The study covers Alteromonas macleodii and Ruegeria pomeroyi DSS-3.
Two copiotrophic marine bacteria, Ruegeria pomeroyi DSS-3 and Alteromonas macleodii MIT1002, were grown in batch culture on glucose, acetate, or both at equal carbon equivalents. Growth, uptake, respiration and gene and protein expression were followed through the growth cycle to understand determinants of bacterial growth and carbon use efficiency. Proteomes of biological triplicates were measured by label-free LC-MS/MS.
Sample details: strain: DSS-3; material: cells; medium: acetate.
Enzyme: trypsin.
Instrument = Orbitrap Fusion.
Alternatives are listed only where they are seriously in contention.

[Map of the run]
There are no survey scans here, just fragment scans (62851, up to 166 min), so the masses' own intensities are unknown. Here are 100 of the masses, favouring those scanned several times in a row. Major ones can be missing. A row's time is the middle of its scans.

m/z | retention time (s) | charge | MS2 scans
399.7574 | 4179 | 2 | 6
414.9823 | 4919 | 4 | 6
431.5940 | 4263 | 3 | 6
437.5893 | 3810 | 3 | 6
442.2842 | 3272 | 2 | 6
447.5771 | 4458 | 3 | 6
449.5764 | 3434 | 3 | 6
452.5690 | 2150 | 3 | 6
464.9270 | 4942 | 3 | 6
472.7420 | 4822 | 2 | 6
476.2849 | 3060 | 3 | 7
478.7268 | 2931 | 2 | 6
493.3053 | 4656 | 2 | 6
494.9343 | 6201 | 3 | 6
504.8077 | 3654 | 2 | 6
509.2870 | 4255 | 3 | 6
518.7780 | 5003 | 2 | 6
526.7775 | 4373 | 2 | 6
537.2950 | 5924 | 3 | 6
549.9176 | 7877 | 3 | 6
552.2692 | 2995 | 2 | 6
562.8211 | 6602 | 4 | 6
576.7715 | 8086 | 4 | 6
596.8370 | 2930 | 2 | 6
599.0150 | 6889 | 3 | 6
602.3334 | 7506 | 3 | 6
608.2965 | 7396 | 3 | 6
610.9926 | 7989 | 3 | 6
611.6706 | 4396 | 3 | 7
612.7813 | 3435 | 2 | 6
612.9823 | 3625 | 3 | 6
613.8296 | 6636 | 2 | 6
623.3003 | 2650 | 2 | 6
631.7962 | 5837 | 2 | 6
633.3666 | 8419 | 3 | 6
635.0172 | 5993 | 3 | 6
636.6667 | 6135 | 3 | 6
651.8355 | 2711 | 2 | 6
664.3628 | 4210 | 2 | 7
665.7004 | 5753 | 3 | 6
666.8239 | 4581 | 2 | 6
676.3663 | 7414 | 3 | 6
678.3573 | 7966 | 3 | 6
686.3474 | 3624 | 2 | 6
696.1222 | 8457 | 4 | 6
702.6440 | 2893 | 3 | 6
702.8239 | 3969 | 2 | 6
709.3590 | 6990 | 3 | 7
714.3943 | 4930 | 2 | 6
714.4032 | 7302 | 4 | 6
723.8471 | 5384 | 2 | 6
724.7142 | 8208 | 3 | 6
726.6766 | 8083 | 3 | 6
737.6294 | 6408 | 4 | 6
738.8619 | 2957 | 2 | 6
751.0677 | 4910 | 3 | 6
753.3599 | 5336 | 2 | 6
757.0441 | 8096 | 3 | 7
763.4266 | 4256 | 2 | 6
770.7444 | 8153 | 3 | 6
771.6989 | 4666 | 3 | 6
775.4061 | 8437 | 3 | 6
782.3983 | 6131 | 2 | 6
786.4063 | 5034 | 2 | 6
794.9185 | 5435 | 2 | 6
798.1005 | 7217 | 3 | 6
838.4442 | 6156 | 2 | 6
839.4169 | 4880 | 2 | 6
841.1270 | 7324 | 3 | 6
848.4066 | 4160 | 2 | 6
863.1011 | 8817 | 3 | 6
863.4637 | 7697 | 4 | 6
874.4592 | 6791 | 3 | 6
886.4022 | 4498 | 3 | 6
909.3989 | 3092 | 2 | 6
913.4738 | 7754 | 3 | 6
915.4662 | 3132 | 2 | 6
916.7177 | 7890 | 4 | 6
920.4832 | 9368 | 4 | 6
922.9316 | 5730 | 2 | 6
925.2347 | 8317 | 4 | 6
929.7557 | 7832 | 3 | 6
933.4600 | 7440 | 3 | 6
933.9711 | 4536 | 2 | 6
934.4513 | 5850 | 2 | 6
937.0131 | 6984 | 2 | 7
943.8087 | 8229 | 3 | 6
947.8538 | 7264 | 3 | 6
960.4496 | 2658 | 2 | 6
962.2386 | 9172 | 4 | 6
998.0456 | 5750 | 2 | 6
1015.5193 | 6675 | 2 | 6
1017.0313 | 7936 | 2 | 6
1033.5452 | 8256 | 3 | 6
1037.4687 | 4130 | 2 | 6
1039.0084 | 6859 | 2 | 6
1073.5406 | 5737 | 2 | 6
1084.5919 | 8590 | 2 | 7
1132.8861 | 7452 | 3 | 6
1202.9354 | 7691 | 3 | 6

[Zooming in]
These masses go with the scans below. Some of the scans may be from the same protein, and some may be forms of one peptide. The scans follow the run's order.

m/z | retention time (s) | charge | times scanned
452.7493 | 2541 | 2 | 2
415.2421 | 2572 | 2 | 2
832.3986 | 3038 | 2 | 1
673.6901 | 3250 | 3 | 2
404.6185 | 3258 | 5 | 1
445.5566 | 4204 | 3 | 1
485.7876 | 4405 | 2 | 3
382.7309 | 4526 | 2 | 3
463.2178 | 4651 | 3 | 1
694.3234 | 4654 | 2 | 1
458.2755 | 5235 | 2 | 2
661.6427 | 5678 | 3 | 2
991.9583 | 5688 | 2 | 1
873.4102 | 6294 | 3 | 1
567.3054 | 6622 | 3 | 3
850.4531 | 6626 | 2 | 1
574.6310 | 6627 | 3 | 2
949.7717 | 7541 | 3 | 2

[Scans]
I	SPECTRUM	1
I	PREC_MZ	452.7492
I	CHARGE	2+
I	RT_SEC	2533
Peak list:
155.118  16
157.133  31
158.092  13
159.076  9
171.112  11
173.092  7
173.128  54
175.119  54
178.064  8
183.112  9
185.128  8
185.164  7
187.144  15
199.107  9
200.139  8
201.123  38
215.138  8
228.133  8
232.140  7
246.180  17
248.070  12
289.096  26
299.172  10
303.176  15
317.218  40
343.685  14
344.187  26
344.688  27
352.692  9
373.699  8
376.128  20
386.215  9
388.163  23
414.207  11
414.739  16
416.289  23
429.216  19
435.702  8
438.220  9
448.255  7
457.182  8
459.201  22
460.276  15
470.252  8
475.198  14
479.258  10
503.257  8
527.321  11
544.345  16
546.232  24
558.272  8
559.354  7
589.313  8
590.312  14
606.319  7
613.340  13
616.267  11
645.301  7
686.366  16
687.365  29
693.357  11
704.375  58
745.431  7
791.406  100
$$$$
Explained peaks:
mz,ion
173.128,a2
183.112,b2-H2O
201.123,b2
246.180,y2
299.172,int(QVA)
317.218,y3
352.692,y6²⁺
376.128,int(SC[+57.0215]Q)
388.163,int(C[+57.0215]QV)
416.289,y4
459.201,int(C[+57.0215]QVA)
475.198,int(SC[+57.0215]QV)
527.321,y5-NH3
544.345,y5
704.375,y6
791.406,y7
Suggested sequence: LSC[+57.0215]QVAVK - near certain, 99%
Protein: Na(+)-translocating NADH-quinone reductase subunit F (nqrF, Q5LLL7)

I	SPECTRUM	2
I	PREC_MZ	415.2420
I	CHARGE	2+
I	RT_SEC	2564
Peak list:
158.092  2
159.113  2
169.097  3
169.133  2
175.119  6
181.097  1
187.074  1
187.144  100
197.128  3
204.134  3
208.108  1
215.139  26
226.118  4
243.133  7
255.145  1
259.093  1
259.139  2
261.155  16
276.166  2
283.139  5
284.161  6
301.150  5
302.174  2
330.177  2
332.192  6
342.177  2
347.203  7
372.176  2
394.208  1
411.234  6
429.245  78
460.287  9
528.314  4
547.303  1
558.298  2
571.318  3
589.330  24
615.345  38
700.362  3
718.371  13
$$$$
Explained peaks:
mz,ion
169.097,int(PA)
187.144,a2
197.128,b2-H2O
204.134,y2
215.139,b2
226.118,int(PAG)
261.155,y3
283.139,int(PAGG)
284.161,b3-H2O
302.174,b3
332.192,y4
429.245,y5
528.314,y6
615.345,y7
Suggested sequence: TISVPAGGK - near certain, 99%
Protein: Na(+)-translocating NADH-quinone reductase subunit F (nqrF, Q5LLL7)
Likely also present: LEEIATR, charge 2, m/z 416.23; its peaks: y1 175.119, b2 243.133, y2 276.166, y3 347.203, b3 372.176, y4 460.287, y5 589.330, y6 718.371

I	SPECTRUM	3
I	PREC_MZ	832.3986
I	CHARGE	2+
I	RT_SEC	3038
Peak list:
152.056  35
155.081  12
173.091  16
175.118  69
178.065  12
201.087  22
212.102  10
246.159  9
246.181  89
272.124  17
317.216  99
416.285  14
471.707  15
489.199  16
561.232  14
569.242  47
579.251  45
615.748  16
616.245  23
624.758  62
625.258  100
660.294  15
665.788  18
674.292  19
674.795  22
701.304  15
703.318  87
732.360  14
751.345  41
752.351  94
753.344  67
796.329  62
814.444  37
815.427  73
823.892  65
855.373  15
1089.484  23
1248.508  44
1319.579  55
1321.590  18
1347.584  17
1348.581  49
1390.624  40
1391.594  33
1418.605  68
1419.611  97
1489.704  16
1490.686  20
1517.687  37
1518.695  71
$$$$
Compared with scan 1, this peptide measures about 759.30 Da heavier. Recurring here: scan 1's y2, y3 and y4.
Explained peaks:
mz,ion
173.091,a2
201.087,b2
246.181,y2
272.124,b3
317.216,y3
416.285,y4
471.707,b9-H2O²⁺
615.748,b11-H2O²⁺
616.245,b11-NH3²⁺
624.758,b11²⁺
665.788,b12-NH3²⁺
674.292,b12²⁺
674.795,b12²⁺+i
701.304,b13-NH3²⁺
732.360,y13²⁺
823.892,p-NH3²⁺
855.373,b8-H2O
1248.508,b11
1319.579,a12
1347.584,b12
1390.624,a13
1418.605,b13
1419.611,b13+i
1517.687,b14
Suggested sequence: EAAC[+57.0215]GDRLSC[+57.0215]QVAVK - very likely, 90%
Protein: Na(+)-translocating NADH-quinone reductase subunit F (nqrF, Q5LLL7)

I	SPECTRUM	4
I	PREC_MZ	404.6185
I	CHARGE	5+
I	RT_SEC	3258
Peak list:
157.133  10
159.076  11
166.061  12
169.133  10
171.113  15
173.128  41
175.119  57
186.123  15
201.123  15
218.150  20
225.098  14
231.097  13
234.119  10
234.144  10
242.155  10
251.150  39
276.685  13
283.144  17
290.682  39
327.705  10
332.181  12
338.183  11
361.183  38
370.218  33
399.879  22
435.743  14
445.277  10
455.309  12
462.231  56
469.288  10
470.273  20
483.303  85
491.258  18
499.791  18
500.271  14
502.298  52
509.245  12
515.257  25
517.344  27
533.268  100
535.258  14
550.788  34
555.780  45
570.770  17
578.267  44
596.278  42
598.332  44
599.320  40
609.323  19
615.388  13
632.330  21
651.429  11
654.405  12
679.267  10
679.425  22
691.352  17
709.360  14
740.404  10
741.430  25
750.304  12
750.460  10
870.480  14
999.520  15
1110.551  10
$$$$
Explained peaks:
mz,ion
175.119,y1
251.150,b2
327.705,y5²⁺
338.183,b3
399.879,y10³⁺
435.743,y7²⁺
491.258,y8-H2O²⁺
509.245,b6
517.344,y4
550.788,y9²⁺
578.267,b7-H2O
596.278,b7
599.320,y10²⁺
654.405,y5
691.352,b8-H2O
709.360,b8
741.430,y6
870.480,y7
999.520,y8
Suggested sequence: IHSGGGSILPTEESHITKR - near certain, 99%
Protein: Na(+)-translocating NADH-quinone reductase subunit F (nqrF, Q5LLL7)

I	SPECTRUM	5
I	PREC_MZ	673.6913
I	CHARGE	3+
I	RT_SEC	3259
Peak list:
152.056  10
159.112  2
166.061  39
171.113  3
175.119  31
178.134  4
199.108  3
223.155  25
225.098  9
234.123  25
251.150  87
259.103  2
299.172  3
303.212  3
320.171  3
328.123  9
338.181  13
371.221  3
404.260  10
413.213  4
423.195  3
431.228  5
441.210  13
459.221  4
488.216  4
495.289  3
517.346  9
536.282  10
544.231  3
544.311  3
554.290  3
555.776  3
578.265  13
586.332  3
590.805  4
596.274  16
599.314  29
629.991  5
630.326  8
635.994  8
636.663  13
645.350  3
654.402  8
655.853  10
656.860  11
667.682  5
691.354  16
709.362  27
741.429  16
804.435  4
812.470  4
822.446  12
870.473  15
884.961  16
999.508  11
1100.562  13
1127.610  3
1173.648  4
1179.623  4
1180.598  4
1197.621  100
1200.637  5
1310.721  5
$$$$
Same neutral mass as scan 4, at another charge and at about the same time. Recurring here: scan 4's b8, y1, y4, y5, y6, y7, y8 and y10²⁺.
Explained peaks:
mz,ion
171.113,int(PT-CO)
175.119,y1
199.108,int(PT)
223.155,a2
225.098,int(HS)
251.150,b2
259.103,int(SGGG)
303.212,y2
320.171,b3-H2O
338.181,b3
371.221,y6²⁺
404.260,y3
517.346,y4
578.265,b7-H2O
590.805,y10-NH3²⁺
596.274,b7
599.314,y10²⁺
635.994,y18³⁺
654.402,y5
655.853,y11²⁺
667.682,p-H2O³⁺
691.354,b8-H2O
709.362,b8
741.429,y6
804.435,b9-H2O
822.446,b9
870.473,y7
884.961,y17²⁺
999.508,y8
1100.562,y9
1179.623,y10-H2O
1180.598,y10-NH3
1197.621,y10
Suggested sequence: IHSGGGSILPTEESHITKR - near certain, 99%
Protein: Na(+)-translocating NADH-quinone reductase subunit F (nqrF, Q5LLL7)

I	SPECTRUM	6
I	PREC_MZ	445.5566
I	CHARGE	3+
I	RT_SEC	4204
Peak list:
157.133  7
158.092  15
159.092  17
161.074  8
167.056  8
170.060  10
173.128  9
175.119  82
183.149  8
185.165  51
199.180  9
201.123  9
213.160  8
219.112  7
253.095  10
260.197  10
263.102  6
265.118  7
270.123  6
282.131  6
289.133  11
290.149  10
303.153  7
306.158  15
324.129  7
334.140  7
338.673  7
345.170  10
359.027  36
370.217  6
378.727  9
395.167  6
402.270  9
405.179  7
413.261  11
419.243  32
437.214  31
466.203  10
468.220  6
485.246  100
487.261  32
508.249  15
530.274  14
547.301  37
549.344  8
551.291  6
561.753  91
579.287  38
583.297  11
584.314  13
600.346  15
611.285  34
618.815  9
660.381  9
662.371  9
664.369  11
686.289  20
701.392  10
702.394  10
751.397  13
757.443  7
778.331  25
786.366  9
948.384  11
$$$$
Explained peaks:
mz,ion
158.092,y1-NH3
175.119,y1
185.165,a2
213.160,b2
219.112,y3²⁺
290.149,y2
345.170,int(GMR)
437.214,y3
561.753,y9²⁺
611.285,y10²⁺
778.331,y6
Suggested sequence: LVGMRPEDFDR - near certain, 99%
Protein: Acetyltransferase, GNAT family (SPO2273, Q5LR58)
Likely also present: RVGGDVSDFAAIK, charge 3, m/z 445.57; its peaks: y2 260.197, b4 370.217, y4 402.270, b5 485.246, b6 584.314, y6 664.369, y7 751.397

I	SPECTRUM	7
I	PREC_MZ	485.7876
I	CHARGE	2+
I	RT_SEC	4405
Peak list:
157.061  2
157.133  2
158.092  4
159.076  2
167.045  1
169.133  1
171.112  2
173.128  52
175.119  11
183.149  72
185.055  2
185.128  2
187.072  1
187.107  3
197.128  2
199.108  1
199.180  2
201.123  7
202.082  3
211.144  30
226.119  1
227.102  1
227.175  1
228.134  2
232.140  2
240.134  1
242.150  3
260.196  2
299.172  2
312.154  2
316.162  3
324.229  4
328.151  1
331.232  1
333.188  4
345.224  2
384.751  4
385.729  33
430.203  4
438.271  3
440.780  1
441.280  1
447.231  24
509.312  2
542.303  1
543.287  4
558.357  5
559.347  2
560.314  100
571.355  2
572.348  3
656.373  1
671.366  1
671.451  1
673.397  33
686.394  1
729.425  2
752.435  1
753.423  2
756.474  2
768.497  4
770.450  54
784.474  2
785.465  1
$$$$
Explained peaks:
mz,ion
158.092,y1-NH3
159.076,int(TG)
173.128,a2
175.119,y1
183.149,int(IP-CO)
199.180,int(IL-CO)
201.123,b2
211.144,int(IP)
227.175,int(IL)
228.134,int(LN)
232.140,y2
316.162,y3-NH3
324.229,int(IPI)
333.188,y3
385.729,y7²⁺
430.203,y4-NH3
438.271,int(PILN)
447.231,y4
542.303,y5-H2O
543.287,y5-NH3
560.314,y5
656.373,y6-NH3
673.397,y6
752.435,y7-H2O
753.423,y7-NH3
770.450,y7
Suggested sequence: SIPILNTGR - near certain, 99%
Protein: Acetyltransferase, GNAT family (SPO2273, Q5LR58)

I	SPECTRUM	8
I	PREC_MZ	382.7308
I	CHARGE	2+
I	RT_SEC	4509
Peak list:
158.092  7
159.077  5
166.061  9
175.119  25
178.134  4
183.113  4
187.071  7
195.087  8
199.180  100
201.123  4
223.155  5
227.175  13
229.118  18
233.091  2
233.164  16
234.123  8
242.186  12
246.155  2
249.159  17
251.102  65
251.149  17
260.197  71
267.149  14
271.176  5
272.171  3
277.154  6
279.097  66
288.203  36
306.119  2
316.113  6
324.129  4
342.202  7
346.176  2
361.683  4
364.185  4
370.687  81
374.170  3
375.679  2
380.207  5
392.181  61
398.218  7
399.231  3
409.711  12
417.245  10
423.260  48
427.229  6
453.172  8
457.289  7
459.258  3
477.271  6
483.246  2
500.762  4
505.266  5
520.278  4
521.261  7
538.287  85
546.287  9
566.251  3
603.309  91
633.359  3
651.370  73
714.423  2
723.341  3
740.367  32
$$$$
Explained peaks:
mz,ion
158.092,y1-NH3
175.119,y1
223.155,a2
251.149,b2
272.171,y2
457.289,y4
Suggested sequence: HIGGKPR - very likely, 85%; else IHGGKPR - long shot, 5%
The peaks leave doubt about the order of one residue pair.
Protein: Acetyltransferase, GNAT family (SPO2273, Q5LR58)
Likely also present: FFLHGEELR, charge 3, m/z 383.20; its peaks: y2 288.203, y3 417.245, y4 546.287, y5 603.309, y6 740.367

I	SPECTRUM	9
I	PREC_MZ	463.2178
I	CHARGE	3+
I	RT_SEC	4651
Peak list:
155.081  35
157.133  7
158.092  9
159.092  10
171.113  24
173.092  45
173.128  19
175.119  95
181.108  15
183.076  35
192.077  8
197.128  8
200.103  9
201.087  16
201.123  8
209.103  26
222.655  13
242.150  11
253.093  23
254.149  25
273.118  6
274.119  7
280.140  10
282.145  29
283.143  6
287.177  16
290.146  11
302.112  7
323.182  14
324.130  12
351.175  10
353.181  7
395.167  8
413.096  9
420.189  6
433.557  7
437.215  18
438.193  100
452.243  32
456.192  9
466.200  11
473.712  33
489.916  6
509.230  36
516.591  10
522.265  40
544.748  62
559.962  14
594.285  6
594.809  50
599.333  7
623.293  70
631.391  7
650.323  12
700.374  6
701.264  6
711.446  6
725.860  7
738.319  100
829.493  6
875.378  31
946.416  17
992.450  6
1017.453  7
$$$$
Explained peaks:
mz,ion
158.092,y1-NH3
159.092,imm. W
171.113,int(AV)
173.092,a2
175.119,y1
181.108,int(AH-CO)
183.076,b2-H2O
201.087,b2
209.103,int(AH)
242.150,int(AVA)
253.093,int(HD)
273.118,y2-NH3
274.119,int(DW-CO)
280.140,int(AAH)
282.145,b3-H2O
290.146,y2
302.112,int(DW)
324.130,int(AHD)
351.175,int(AAAH)
353.181,b4-H2O
395.167,int(AAHD)
420.189,y3-NH3
437.215,y3
438.193,y6²⁺
473.712,y7²⁺
509.230,y8²⁺
544.748,y9²⁺
594.285,y10²⁺
623.293,y4
650.323,b7
738.319,y5
875.378,y6
946.416,y7
1017.453,y8
Suggested sequence: EAVAAAHDWFDR - near certain, 99%
Protein: Acetyltransferase, GNAT family (SPO2273, Q5LR58)

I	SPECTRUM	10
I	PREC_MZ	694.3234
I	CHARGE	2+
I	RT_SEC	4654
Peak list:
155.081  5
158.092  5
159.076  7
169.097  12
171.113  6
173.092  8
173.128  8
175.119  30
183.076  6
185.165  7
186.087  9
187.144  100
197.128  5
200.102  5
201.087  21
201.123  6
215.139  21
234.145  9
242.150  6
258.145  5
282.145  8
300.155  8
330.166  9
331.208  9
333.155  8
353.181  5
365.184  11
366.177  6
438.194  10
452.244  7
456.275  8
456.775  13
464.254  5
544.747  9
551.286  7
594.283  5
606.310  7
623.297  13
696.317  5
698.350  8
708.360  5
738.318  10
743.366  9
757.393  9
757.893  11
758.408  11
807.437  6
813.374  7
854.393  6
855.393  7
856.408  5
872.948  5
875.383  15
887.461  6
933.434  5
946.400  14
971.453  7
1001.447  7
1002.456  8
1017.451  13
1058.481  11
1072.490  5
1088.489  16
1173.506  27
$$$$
Same neutral mass as scan 9, in a different charge state and at about the same time. Shared peaks include that scan's y1, y4, y5, y6, y6²⁺, y8, y9²⁺ and y10²⁺.
Explained peaks:
mz,ion
158.092,y1-NH3
173.092,a2
175.119,y1
183.076,b2-H2O
201.087,b2
242.150,int(AVA)
282.145,b3-H2O
300.155,b3
353.181,b4-H2O
438.194,y6²⁺
544.747,y9²⁺
594.283,y10²⁺
623.297,y4
738.318,y5
875.383,y6
1017.451,y8
1088.489,y9
Suggested sequence: EAVAAAHDWFDR - near certain, 99%
Protein: Acetyltransferase, GNAT family (SPO2273, Q5LR58)

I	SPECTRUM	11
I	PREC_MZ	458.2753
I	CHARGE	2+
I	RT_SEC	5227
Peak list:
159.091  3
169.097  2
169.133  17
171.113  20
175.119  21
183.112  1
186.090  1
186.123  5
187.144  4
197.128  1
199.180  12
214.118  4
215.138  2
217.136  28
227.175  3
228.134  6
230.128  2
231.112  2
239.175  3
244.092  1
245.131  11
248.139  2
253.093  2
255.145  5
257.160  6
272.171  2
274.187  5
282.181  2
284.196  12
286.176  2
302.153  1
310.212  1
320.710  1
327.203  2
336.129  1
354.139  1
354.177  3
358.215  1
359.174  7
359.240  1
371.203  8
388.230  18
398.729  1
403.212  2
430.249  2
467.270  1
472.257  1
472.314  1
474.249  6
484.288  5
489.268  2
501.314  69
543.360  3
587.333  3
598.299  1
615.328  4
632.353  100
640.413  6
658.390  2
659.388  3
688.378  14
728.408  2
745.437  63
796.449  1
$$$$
Explained peaks:
mz,ion
171.113,b2
175.119,y1
186.123,int(NV-CO)
214.118,int(NV)
217.136,int(IM-CO)
228.134,int(LN)
245.131,int(IM)
257.160,y2-NH3
274.187,y2
284.196,b3
327.203,int(LNV)
358.215,int(IIM)
359.174,int(MLN)
371.203,y3-NH3
388.230,y3
472.257,int(IMLN)
484.288,y4-NH3
501.314,y4
615.328,y5-NH3
632.353,y5
728.408,y6-NH3
745.437,y6
Suggested sequence: GIIMLNVR - near certain, 99%
Protein: Na(+)-translocating NADH-quinone reductase subunit F (nqrF, Q5LLL7)
Likely also present: LITIAMPR, charge 2, m/z 457.78; its peaks: b2 227.175, y2 272.171, y3 403.212, y4 474.249, y5 587.333, y6 688.378

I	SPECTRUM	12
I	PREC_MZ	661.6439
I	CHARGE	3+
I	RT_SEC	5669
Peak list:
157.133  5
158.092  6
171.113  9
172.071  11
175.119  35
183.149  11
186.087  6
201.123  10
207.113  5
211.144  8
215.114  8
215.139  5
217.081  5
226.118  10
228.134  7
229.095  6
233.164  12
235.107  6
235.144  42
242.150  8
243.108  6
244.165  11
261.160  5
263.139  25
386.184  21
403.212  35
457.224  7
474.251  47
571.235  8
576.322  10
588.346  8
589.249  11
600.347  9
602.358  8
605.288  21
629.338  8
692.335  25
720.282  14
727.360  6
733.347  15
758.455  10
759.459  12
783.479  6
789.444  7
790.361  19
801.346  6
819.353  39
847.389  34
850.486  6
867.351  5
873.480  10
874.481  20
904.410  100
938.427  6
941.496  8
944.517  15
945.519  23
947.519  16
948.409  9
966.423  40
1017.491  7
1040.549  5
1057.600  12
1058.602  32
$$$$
Explained peaks:
mz,ion
158.092,y1-NH3
171.113,int(IG)
172.071,int(GGG)
175.119,y1
186.087,int(GGA)
217.081,b2
228.134,int(IGG)
233.164,int(FI-CO)
243.108,int(GGGA)
261.160,int(FI)
386.184,y3-NH3
403.212,y3
457.224,y4-NH3
474.251,y4
571.235,b5-H2O
589.249,b5
605.288,y5
720.282,b6
733.347,y7
790.361,y8
801.346,b7-H2O
819.353,b7
847.389,y9
904.410,y10
938.427,a8
948.409,b8-H2O
966.423,b8
1017.491,y11
Suggested sequence: DTDKEMVFIGGGAGMAPMR - near certain, 99%
Protein: Na(+)-translocating NADH-quinone reductase subunit F (nqrF, Q5LLL7)

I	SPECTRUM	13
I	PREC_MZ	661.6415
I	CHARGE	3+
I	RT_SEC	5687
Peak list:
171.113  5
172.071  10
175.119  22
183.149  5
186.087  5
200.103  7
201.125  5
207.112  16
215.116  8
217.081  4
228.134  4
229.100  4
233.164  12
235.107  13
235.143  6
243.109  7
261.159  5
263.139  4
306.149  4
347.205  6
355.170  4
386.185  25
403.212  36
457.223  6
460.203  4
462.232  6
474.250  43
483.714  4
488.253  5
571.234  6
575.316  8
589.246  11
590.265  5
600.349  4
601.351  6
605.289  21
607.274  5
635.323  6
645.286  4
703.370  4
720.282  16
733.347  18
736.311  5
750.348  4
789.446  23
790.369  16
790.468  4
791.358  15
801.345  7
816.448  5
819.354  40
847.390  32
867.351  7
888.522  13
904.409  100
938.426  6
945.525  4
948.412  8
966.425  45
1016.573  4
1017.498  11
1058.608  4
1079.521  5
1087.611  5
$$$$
Same precursor as scan 12 and at about the same time. Recurring here: that scan's y3, y4, y5, y7, y8, y9, y10 and y11.
Explained peaks:
mz,ion
171.113,int(IG)
172.071,int(GGG)
175.119,y1
186.087,int(GGA)
217.081,b2
228.134,int(IGG)
229.100,int(PM)
233.164,int(FI-CO)
243.109,int(GGGA)
261.159,int(FI)
386.185,y3-NH3
403.212,y3
457.223,y4-NH3
460.203,b4
474.250,y4
483.714,b8²⁺
488.253,int(KEMV)
571.234,b5-H2O
589.246,b5
605.289,y5
645.286,y6-NH3
720.282,b6
733.347,y7
790.369,y8
791.358,a7
801.345,b7-H2O
819.354,b7
847.390,y9
904.409,y10
938.426,a8
948.412,b8-H2O
966.425,b8
1017.498,y11
Suggested sequence: DTDKEMVFIGGGAGMAPMR - near certain, 99%
Protein: Na(+)-translocating NADH-quinone reductase subunit F (nqrF, Q5LLL7)

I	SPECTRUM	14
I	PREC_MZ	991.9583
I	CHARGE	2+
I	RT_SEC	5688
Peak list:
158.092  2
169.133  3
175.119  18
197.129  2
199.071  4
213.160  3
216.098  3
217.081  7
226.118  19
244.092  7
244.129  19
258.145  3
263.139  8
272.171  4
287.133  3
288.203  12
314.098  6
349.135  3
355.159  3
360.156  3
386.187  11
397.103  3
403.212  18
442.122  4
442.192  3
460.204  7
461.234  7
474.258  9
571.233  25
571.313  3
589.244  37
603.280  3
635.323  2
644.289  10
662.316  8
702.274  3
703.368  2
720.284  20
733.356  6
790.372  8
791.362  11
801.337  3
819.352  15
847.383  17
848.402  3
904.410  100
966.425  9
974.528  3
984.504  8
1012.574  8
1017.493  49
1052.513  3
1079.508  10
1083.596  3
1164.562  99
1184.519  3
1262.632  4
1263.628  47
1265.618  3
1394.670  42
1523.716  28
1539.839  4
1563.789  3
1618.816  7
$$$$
The same neutral mass as scan 13, at another charge and at about the same time. Shared peaks include that scan's b8, y1, y3, y7, y8, y9, y10 and y11.
Explained peaks:
mz,ion
158.092,y1-NH3
175.119,y1
199.071,b2-H2O
217.081,b2
244.129,int(DK)
258.145,int(KE)
314.098,b3-H2O
360.156,int(EMV)
386.187,y3-NH3
403.212,y3
442.192,b4-H2O
460.204,b4
571.233,b5-H2O
589.244,b5
662.316,y6
702.274,b6-H2O
720.284,b6
733.356,y7
790.372,y8
791.362,a7
801.337,b7-H2O
819.352,b7
847.383,y9
904.410,y10
966.425,b8
1017.493,y11
1079.508,b9
1164.562,y12
1263.628,y13
1394.670,y14
1523.716,y15
Suggested sequence: DTDKEMVFIGGGAGMAPMR - near certain, 99%
Protein: Na(+)-translocating NADH-quinone reductase subunit F (nqrF, Q5LLL7)

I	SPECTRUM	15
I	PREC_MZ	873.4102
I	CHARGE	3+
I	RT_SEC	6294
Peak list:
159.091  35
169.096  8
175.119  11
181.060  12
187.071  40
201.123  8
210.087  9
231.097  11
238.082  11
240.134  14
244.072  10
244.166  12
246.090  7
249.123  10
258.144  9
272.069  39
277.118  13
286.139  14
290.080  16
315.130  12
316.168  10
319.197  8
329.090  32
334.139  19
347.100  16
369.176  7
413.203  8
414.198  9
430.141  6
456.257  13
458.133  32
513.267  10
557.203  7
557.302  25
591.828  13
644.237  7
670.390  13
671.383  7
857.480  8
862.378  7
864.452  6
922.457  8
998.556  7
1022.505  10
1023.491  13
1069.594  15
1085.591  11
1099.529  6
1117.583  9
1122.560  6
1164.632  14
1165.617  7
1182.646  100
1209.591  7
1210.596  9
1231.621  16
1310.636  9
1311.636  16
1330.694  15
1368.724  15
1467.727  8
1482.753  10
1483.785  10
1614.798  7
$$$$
Explained peaks:
mz,ion
159.091,imm. W
187.071,int(GE)
201.123,y2-NH3
231.097,int(TE)
246.090,int(MN)
272.069,b2-H2O
286.139,int(GEV)
290.080,b2
319.197,y3
329.090,b3-H2O
347.100,b3
456.257,y4
458.133,b4-H2O
513.267,int(PSSQI)
557.203,b5-H2O
557.302,y5
591.828,y11²⁺
644.237,b6-H2O
670.390,y6
922.457,y16²⁺
998.556,y9
1022.505,y18²⁺
1085.591,y10
1164.632,y11-H2O
1165.617,y11-NH3
1182.646,y11
1368.724,y12
1482.753,y13
Suggested sequence: EC[+57.0215]GEVSLTEMNWPSSQIITHTAK - near certain, 99%
Protein: Glycine betaine/proline ABC transporter, periplasmic glycine betaine/proline-binding protein (SPO2441, Q5LQP7)

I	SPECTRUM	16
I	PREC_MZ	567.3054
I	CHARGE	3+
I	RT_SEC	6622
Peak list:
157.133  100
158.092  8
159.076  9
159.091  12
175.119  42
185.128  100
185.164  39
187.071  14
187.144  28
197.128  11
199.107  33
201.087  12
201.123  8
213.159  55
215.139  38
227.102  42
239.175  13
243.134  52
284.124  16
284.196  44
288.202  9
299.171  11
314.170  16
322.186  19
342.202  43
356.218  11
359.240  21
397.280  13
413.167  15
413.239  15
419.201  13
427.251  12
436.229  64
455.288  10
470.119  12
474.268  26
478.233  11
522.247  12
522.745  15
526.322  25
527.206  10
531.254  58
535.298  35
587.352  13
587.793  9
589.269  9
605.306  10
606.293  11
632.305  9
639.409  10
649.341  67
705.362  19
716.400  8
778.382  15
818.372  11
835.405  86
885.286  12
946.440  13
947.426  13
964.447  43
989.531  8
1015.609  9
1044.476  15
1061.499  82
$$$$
Explained peaks:
mz,ion
157.133,a2
158.092,y1-NH3
159.076,int(EG-CO)
175.119,y1
185.128,b2
185.164,int(LV-CO)
187.071,int(EG)
199.107,int(PE-CO)
213.159,int(LV)
215.139,int(LE-CO)
227.102,int(PE)
243.134,int(LE)
284.124,int(PEG)
284.196,b3
322.186,y2
342.202,int(VLE)
356.218,int(LEL)
397.280,b4
413.167,int(PEGE)
419.201,y3-NH3
436.229,y3
455.288,int(LVLE)
522.247,y9-H2O²⁺
522.745,y9-NH3²⁺
526.322,b5
527.206,int(PEGEN)
531.254,y9²⁺
535.298,y4
587.793,y10²⁺
639.409,b6
649.341,y5
778.382,y6
818.372,y7-NH3
835.405,y7
946.440,y8-H2O
947.426,y8-NH3
964.447,y8
1044.476,y9-NH3
1061.499,y9
Suggested sequence: ALVLELPEGENVNFR - near certain, 99%
Protein: Na(+)-translocating NADH-quinone reductase subunit F (nqrF, Q5LLL7)

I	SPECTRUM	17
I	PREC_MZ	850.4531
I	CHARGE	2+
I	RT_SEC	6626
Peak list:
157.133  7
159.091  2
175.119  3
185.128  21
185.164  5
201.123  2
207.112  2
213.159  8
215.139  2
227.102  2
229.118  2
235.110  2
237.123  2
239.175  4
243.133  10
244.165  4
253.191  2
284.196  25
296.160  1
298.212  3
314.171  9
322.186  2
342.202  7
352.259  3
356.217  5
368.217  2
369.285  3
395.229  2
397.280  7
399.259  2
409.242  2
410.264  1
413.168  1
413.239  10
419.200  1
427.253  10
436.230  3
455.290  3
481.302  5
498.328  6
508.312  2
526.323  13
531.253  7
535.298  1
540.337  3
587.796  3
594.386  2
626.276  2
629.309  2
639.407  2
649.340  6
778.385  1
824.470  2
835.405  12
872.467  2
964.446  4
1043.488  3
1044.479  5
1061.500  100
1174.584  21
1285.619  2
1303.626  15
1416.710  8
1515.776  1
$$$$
Same neutral mass as scan 16, in a different charge state and at about the same time. The peaks in common include scan 16's y4, y5, y6, y7, y8, y9, y9²⁺ and y10²⁺.
Explained peaks:
mz,ion
157.133,a2
175.119,y1
185.128,b2
185.164,int(LV-CO)
213.159,int(LV)
215.139,int(LE-CO)
227.102,int(PE)
243.133,int(LE)
284.196,b3
322.186,y2
342.202,int(VLE)
356.217,int(LEL)
369.285,a4
397.280,b4
413.168,int(PEGE)
419.200,y3-NH3
436.230,y3
498.328,a5
508.312,b5-H2O
526.323,b5
531.253,y9²⁺
535.298,y4
587.796,y10²⁺
626.276,int(PEGENV)
639.407,b6
649.340,y5
778.385,y6
835.405,y7
964.446,y8
1043.488,y9-H2O
1044.479,y9-NH3
1061.500,y9
1174.584,y10
1285.619,y11-H2O
1303.626,y11
1416.710,y12
1515.776,y13
Suggested sequence: ALVLELPEGENVNFR - near certain, 99%
Protein: Na(+)-translocating NADH-quinone reductase subunit F (nqrF, Q5LLL7)

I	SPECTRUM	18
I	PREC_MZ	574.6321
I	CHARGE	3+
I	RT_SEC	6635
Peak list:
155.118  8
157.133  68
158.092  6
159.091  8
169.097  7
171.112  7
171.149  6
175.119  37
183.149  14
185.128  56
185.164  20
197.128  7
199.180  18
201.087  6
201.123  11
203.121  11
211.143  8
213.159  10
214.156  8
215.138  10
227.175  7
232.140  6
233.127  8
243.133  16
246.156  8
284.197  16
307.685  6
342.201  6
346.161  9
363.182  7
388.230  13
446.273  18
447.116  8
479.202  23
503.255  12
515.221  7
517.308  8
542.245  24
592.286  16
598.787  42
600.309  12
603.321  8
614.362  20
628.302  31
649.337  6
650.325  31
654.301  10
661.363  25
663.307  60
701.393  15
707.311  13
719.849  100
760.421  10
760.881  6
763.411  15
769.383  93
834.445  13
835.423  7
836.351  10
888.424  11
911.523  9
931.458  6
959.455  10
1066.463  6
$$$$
Compared with scan 16, this peptide measures about 21.98 Da heavier. Recurring here: that scan's b2, b3, y1 and y5. Shifted by that mass, divided by the ion's charge: scan 16's y9²⁺ to 542.245, y10²⁺ to 598.787.
Explained peaks:
mz,ion
157.133,a2
158.092,y1-NH3
175.119,y1
183.149,int(LP-CO)
185.128,b2
185.164,int(LV-CO)
211.143,int(LP)
213.159,int(LV)
215.138,int(LE-CO)
243.133,int(LE)
284.197,b3
342.201,int(VLE)
542.245,y9²⁺
598.787,y10²⁺
649.337,y5
654.301,y11-H2O²⁺
663.307,y11²⁺
719.849,y12²⁺
769.383,y13²⁺
1066.463,y9-NH3
Suggested sequence: ALVLELPEGENVNFR with a sodium ion in place of a proton (+21.982 Da) (unlocalised) - very likely, 90%
Protein: Na(+)-translocating NADH-quinone reductase subunit F (nqrF, Q5LLL7)

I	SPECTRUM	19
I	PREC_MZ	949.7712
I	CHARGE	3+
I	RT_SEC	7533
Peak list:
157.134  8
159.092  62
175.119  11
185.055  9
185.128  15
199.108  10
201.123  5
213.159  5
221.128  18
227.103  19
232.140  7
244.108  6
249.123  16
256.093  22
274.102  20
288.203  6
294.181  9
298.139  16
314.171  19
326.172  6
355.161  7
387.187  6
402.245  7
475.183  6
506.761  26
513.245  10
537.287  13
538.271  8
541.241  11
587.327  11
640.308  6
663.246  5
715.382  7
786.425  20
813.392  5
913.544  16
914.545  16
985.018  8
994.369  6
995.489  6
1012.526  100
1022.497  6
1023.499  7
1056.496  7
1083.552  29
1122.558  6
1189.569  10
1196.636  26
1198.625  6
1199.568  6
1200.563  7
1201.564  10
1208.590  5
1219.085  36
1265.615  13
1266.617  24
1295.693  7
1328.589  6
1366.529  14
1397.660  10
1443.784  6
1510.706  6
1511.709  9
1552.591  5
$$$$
Explained peaks:
mz,ion
157.134,int(LA-CO)
159.092,imm. W
175.119,y1
185.128,int(LA)
199.108,int(PE-CO)
213.159,int(VL)
227.103,int(PE)
232.140,y2
244.108,int(GW)
298.139,int(PEA)
355.161,int(PEAG)
402.245,y4
475.183,int(PDFD)
506.761,y10²⁺
541.241,int(PEAGW)
587.327,y6
640.308,int(PEAGWV)
663.246,b6
715.382,y7
786.425,y8
994.369,b9-H2O
995.489,y10-NH3
1012.526,y10
1083.552,y11
1196.636,y12
1295.693,y13
1366.529,b13
1552.591,b14
Suggested sequence: DMGPDFDAYPEAGWVLAPEAQGQGLGR - very likely, 90%
Protein: Acetyltransferase, GNAT family (SPO2273, Q5LR58)

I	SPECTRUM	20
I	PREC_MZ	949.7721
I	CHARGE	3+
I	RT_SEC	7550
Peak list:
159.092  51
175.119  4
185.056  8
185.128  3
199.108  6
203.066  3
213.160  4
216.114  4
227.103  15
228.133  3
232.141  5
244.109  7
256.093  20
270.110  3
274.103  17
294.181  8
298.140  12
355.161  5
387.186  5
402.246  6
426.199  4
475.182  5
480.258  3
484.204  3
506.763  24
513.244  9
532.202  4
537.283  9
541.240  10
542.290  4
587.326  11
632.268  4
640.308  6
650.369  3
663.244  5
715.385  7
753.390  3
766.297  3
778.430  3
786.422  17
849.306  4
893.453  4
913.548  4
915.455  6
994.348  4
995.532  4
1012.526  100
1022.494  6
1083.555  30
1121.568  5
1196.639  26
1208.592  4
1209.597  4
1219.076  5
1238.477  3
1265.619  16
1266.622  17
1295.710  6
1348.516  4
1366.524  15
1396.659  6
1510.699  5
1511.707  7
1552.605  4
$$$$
Same precursor as scan 19 and at about the same time. The peaks in common include scan 19's y6, y7, y8, y10, y10²⁺, y11, y12 and y13.
Explained peaks:
mz,ion
159.092,imm. W
175.119,y1
185.128,int(LA)
199.108,int(PE-CO)
213.160,int(VL)
216.114,int(GW-CO)
227.103,int(PE)
228.133,int(GLG)
232.141,y2
244.109,int(GW)
270.110,int(GPD)
298.140,int(PEA)
355.161,int(PEAG)
402.246,y4
426.199,int(PEAQ)
475.182,int(PDFD)
506.763,y10²⁺
541.240,int(PEAGW)
587.326,y6
640.308,int(PEAGWV)
663.244,b6
715.385,y7
786.422,y8
849.306,b8
1012.526,y10
1083.555,y11
1196.639,y12
1238.477,b11
1295.710,y13
1348.516,b13-H2O
1366.524,b13
1552.605,b14
Suggested sequence: DMGPDFDAYPEAGWVLAPEAQGQGLGR - near certain, 99%
Protein: Acetyltransferase, GNAT family (SPO2273, Q5LR58)

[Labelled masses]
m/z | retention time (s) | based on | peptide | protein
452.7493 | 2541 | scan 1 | LSC[+57.0215]QVAVK | nqrF
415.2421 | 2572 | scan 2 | TISVPAGGK | nqrF
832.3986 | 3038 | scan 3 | EAAC[+57.0215]GDRLSC[+57.0215]QVAVK | nqrF
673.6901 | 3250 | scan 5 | IHSGGGSILPTEESHITKR | nqrF
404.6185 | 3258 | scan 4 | IHSGGGSILPTEESHITKR | nqrF
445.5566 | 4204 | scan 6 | LVGMRPEDFDR | Acetyltransferase, GNAT family (Q5LR58)
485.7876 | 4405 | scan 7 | SIPILNTGR | Acetyltransferase, GNAT family (Q5LR58)
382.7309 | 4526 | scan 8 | HIGGKPR | Acetyltransferase, GNAT family (Q5LR58)
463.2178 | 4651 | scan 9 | EAVAAAHDWFDR | Acetyltransferase, GNAT family (Q5LR58)
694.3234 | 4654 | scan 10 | EAVAAAHDWFDR | Acetyltransferase, GNAT family (Q5LR58)
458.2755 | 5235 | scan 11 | GIIMLNVR | nqrF
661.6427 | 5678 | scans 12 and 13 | DTDKEMVFIGGGAGMAPMR | nqrF
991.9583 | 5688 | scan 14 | DTDKEMVFIGGGAGMAPMR | nqrF
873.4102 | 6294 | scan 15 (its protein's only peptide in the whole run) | EC[+57.0215]GEVSLTEMNWPSSQIITHTAK | Glycine betaine/proline ABC transporter, periplasmic glycine betaine/proline-binding protein (Q5LQP7) (rests on one peptide)
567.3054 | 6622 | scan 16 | ALVLELPEGENVNFR | nqrF
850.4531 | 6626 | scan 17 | ALVLELPEGENVNFR | nqrF
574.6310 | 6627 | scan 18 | ALVLELPEGENVNFR and a sodium ion in place of a proton (+21.982 Da), position not fixed by the fragments | nqrF
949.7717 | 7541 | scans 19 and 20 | DMGPDFDAYPEAGWVLAPEAQGQGLGR | Acetyltransferase, GNAT family (Q5LR58)

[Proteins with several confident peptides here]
- Scans 1, 2, 3, 4, 5, 11, 12, 13, 14, 16, 17 and 18: 7 peptides of Na(+)-translocating NADH-quinone reductase subunit F (nqrF, Q5LLL7). These scans cover residues 44-52, 81-114, 147-161, 220-227 and 269-287 of its 406 residues.
- Scans 6, 7, 8, 9, 10, 19 and 20: 5 peptides of Acetyltransferase, GNAT family (SPO2273, Q5LR58). These scans cover residues 4-12, 15-25, 38-44 and 90-128 of its 179 residues.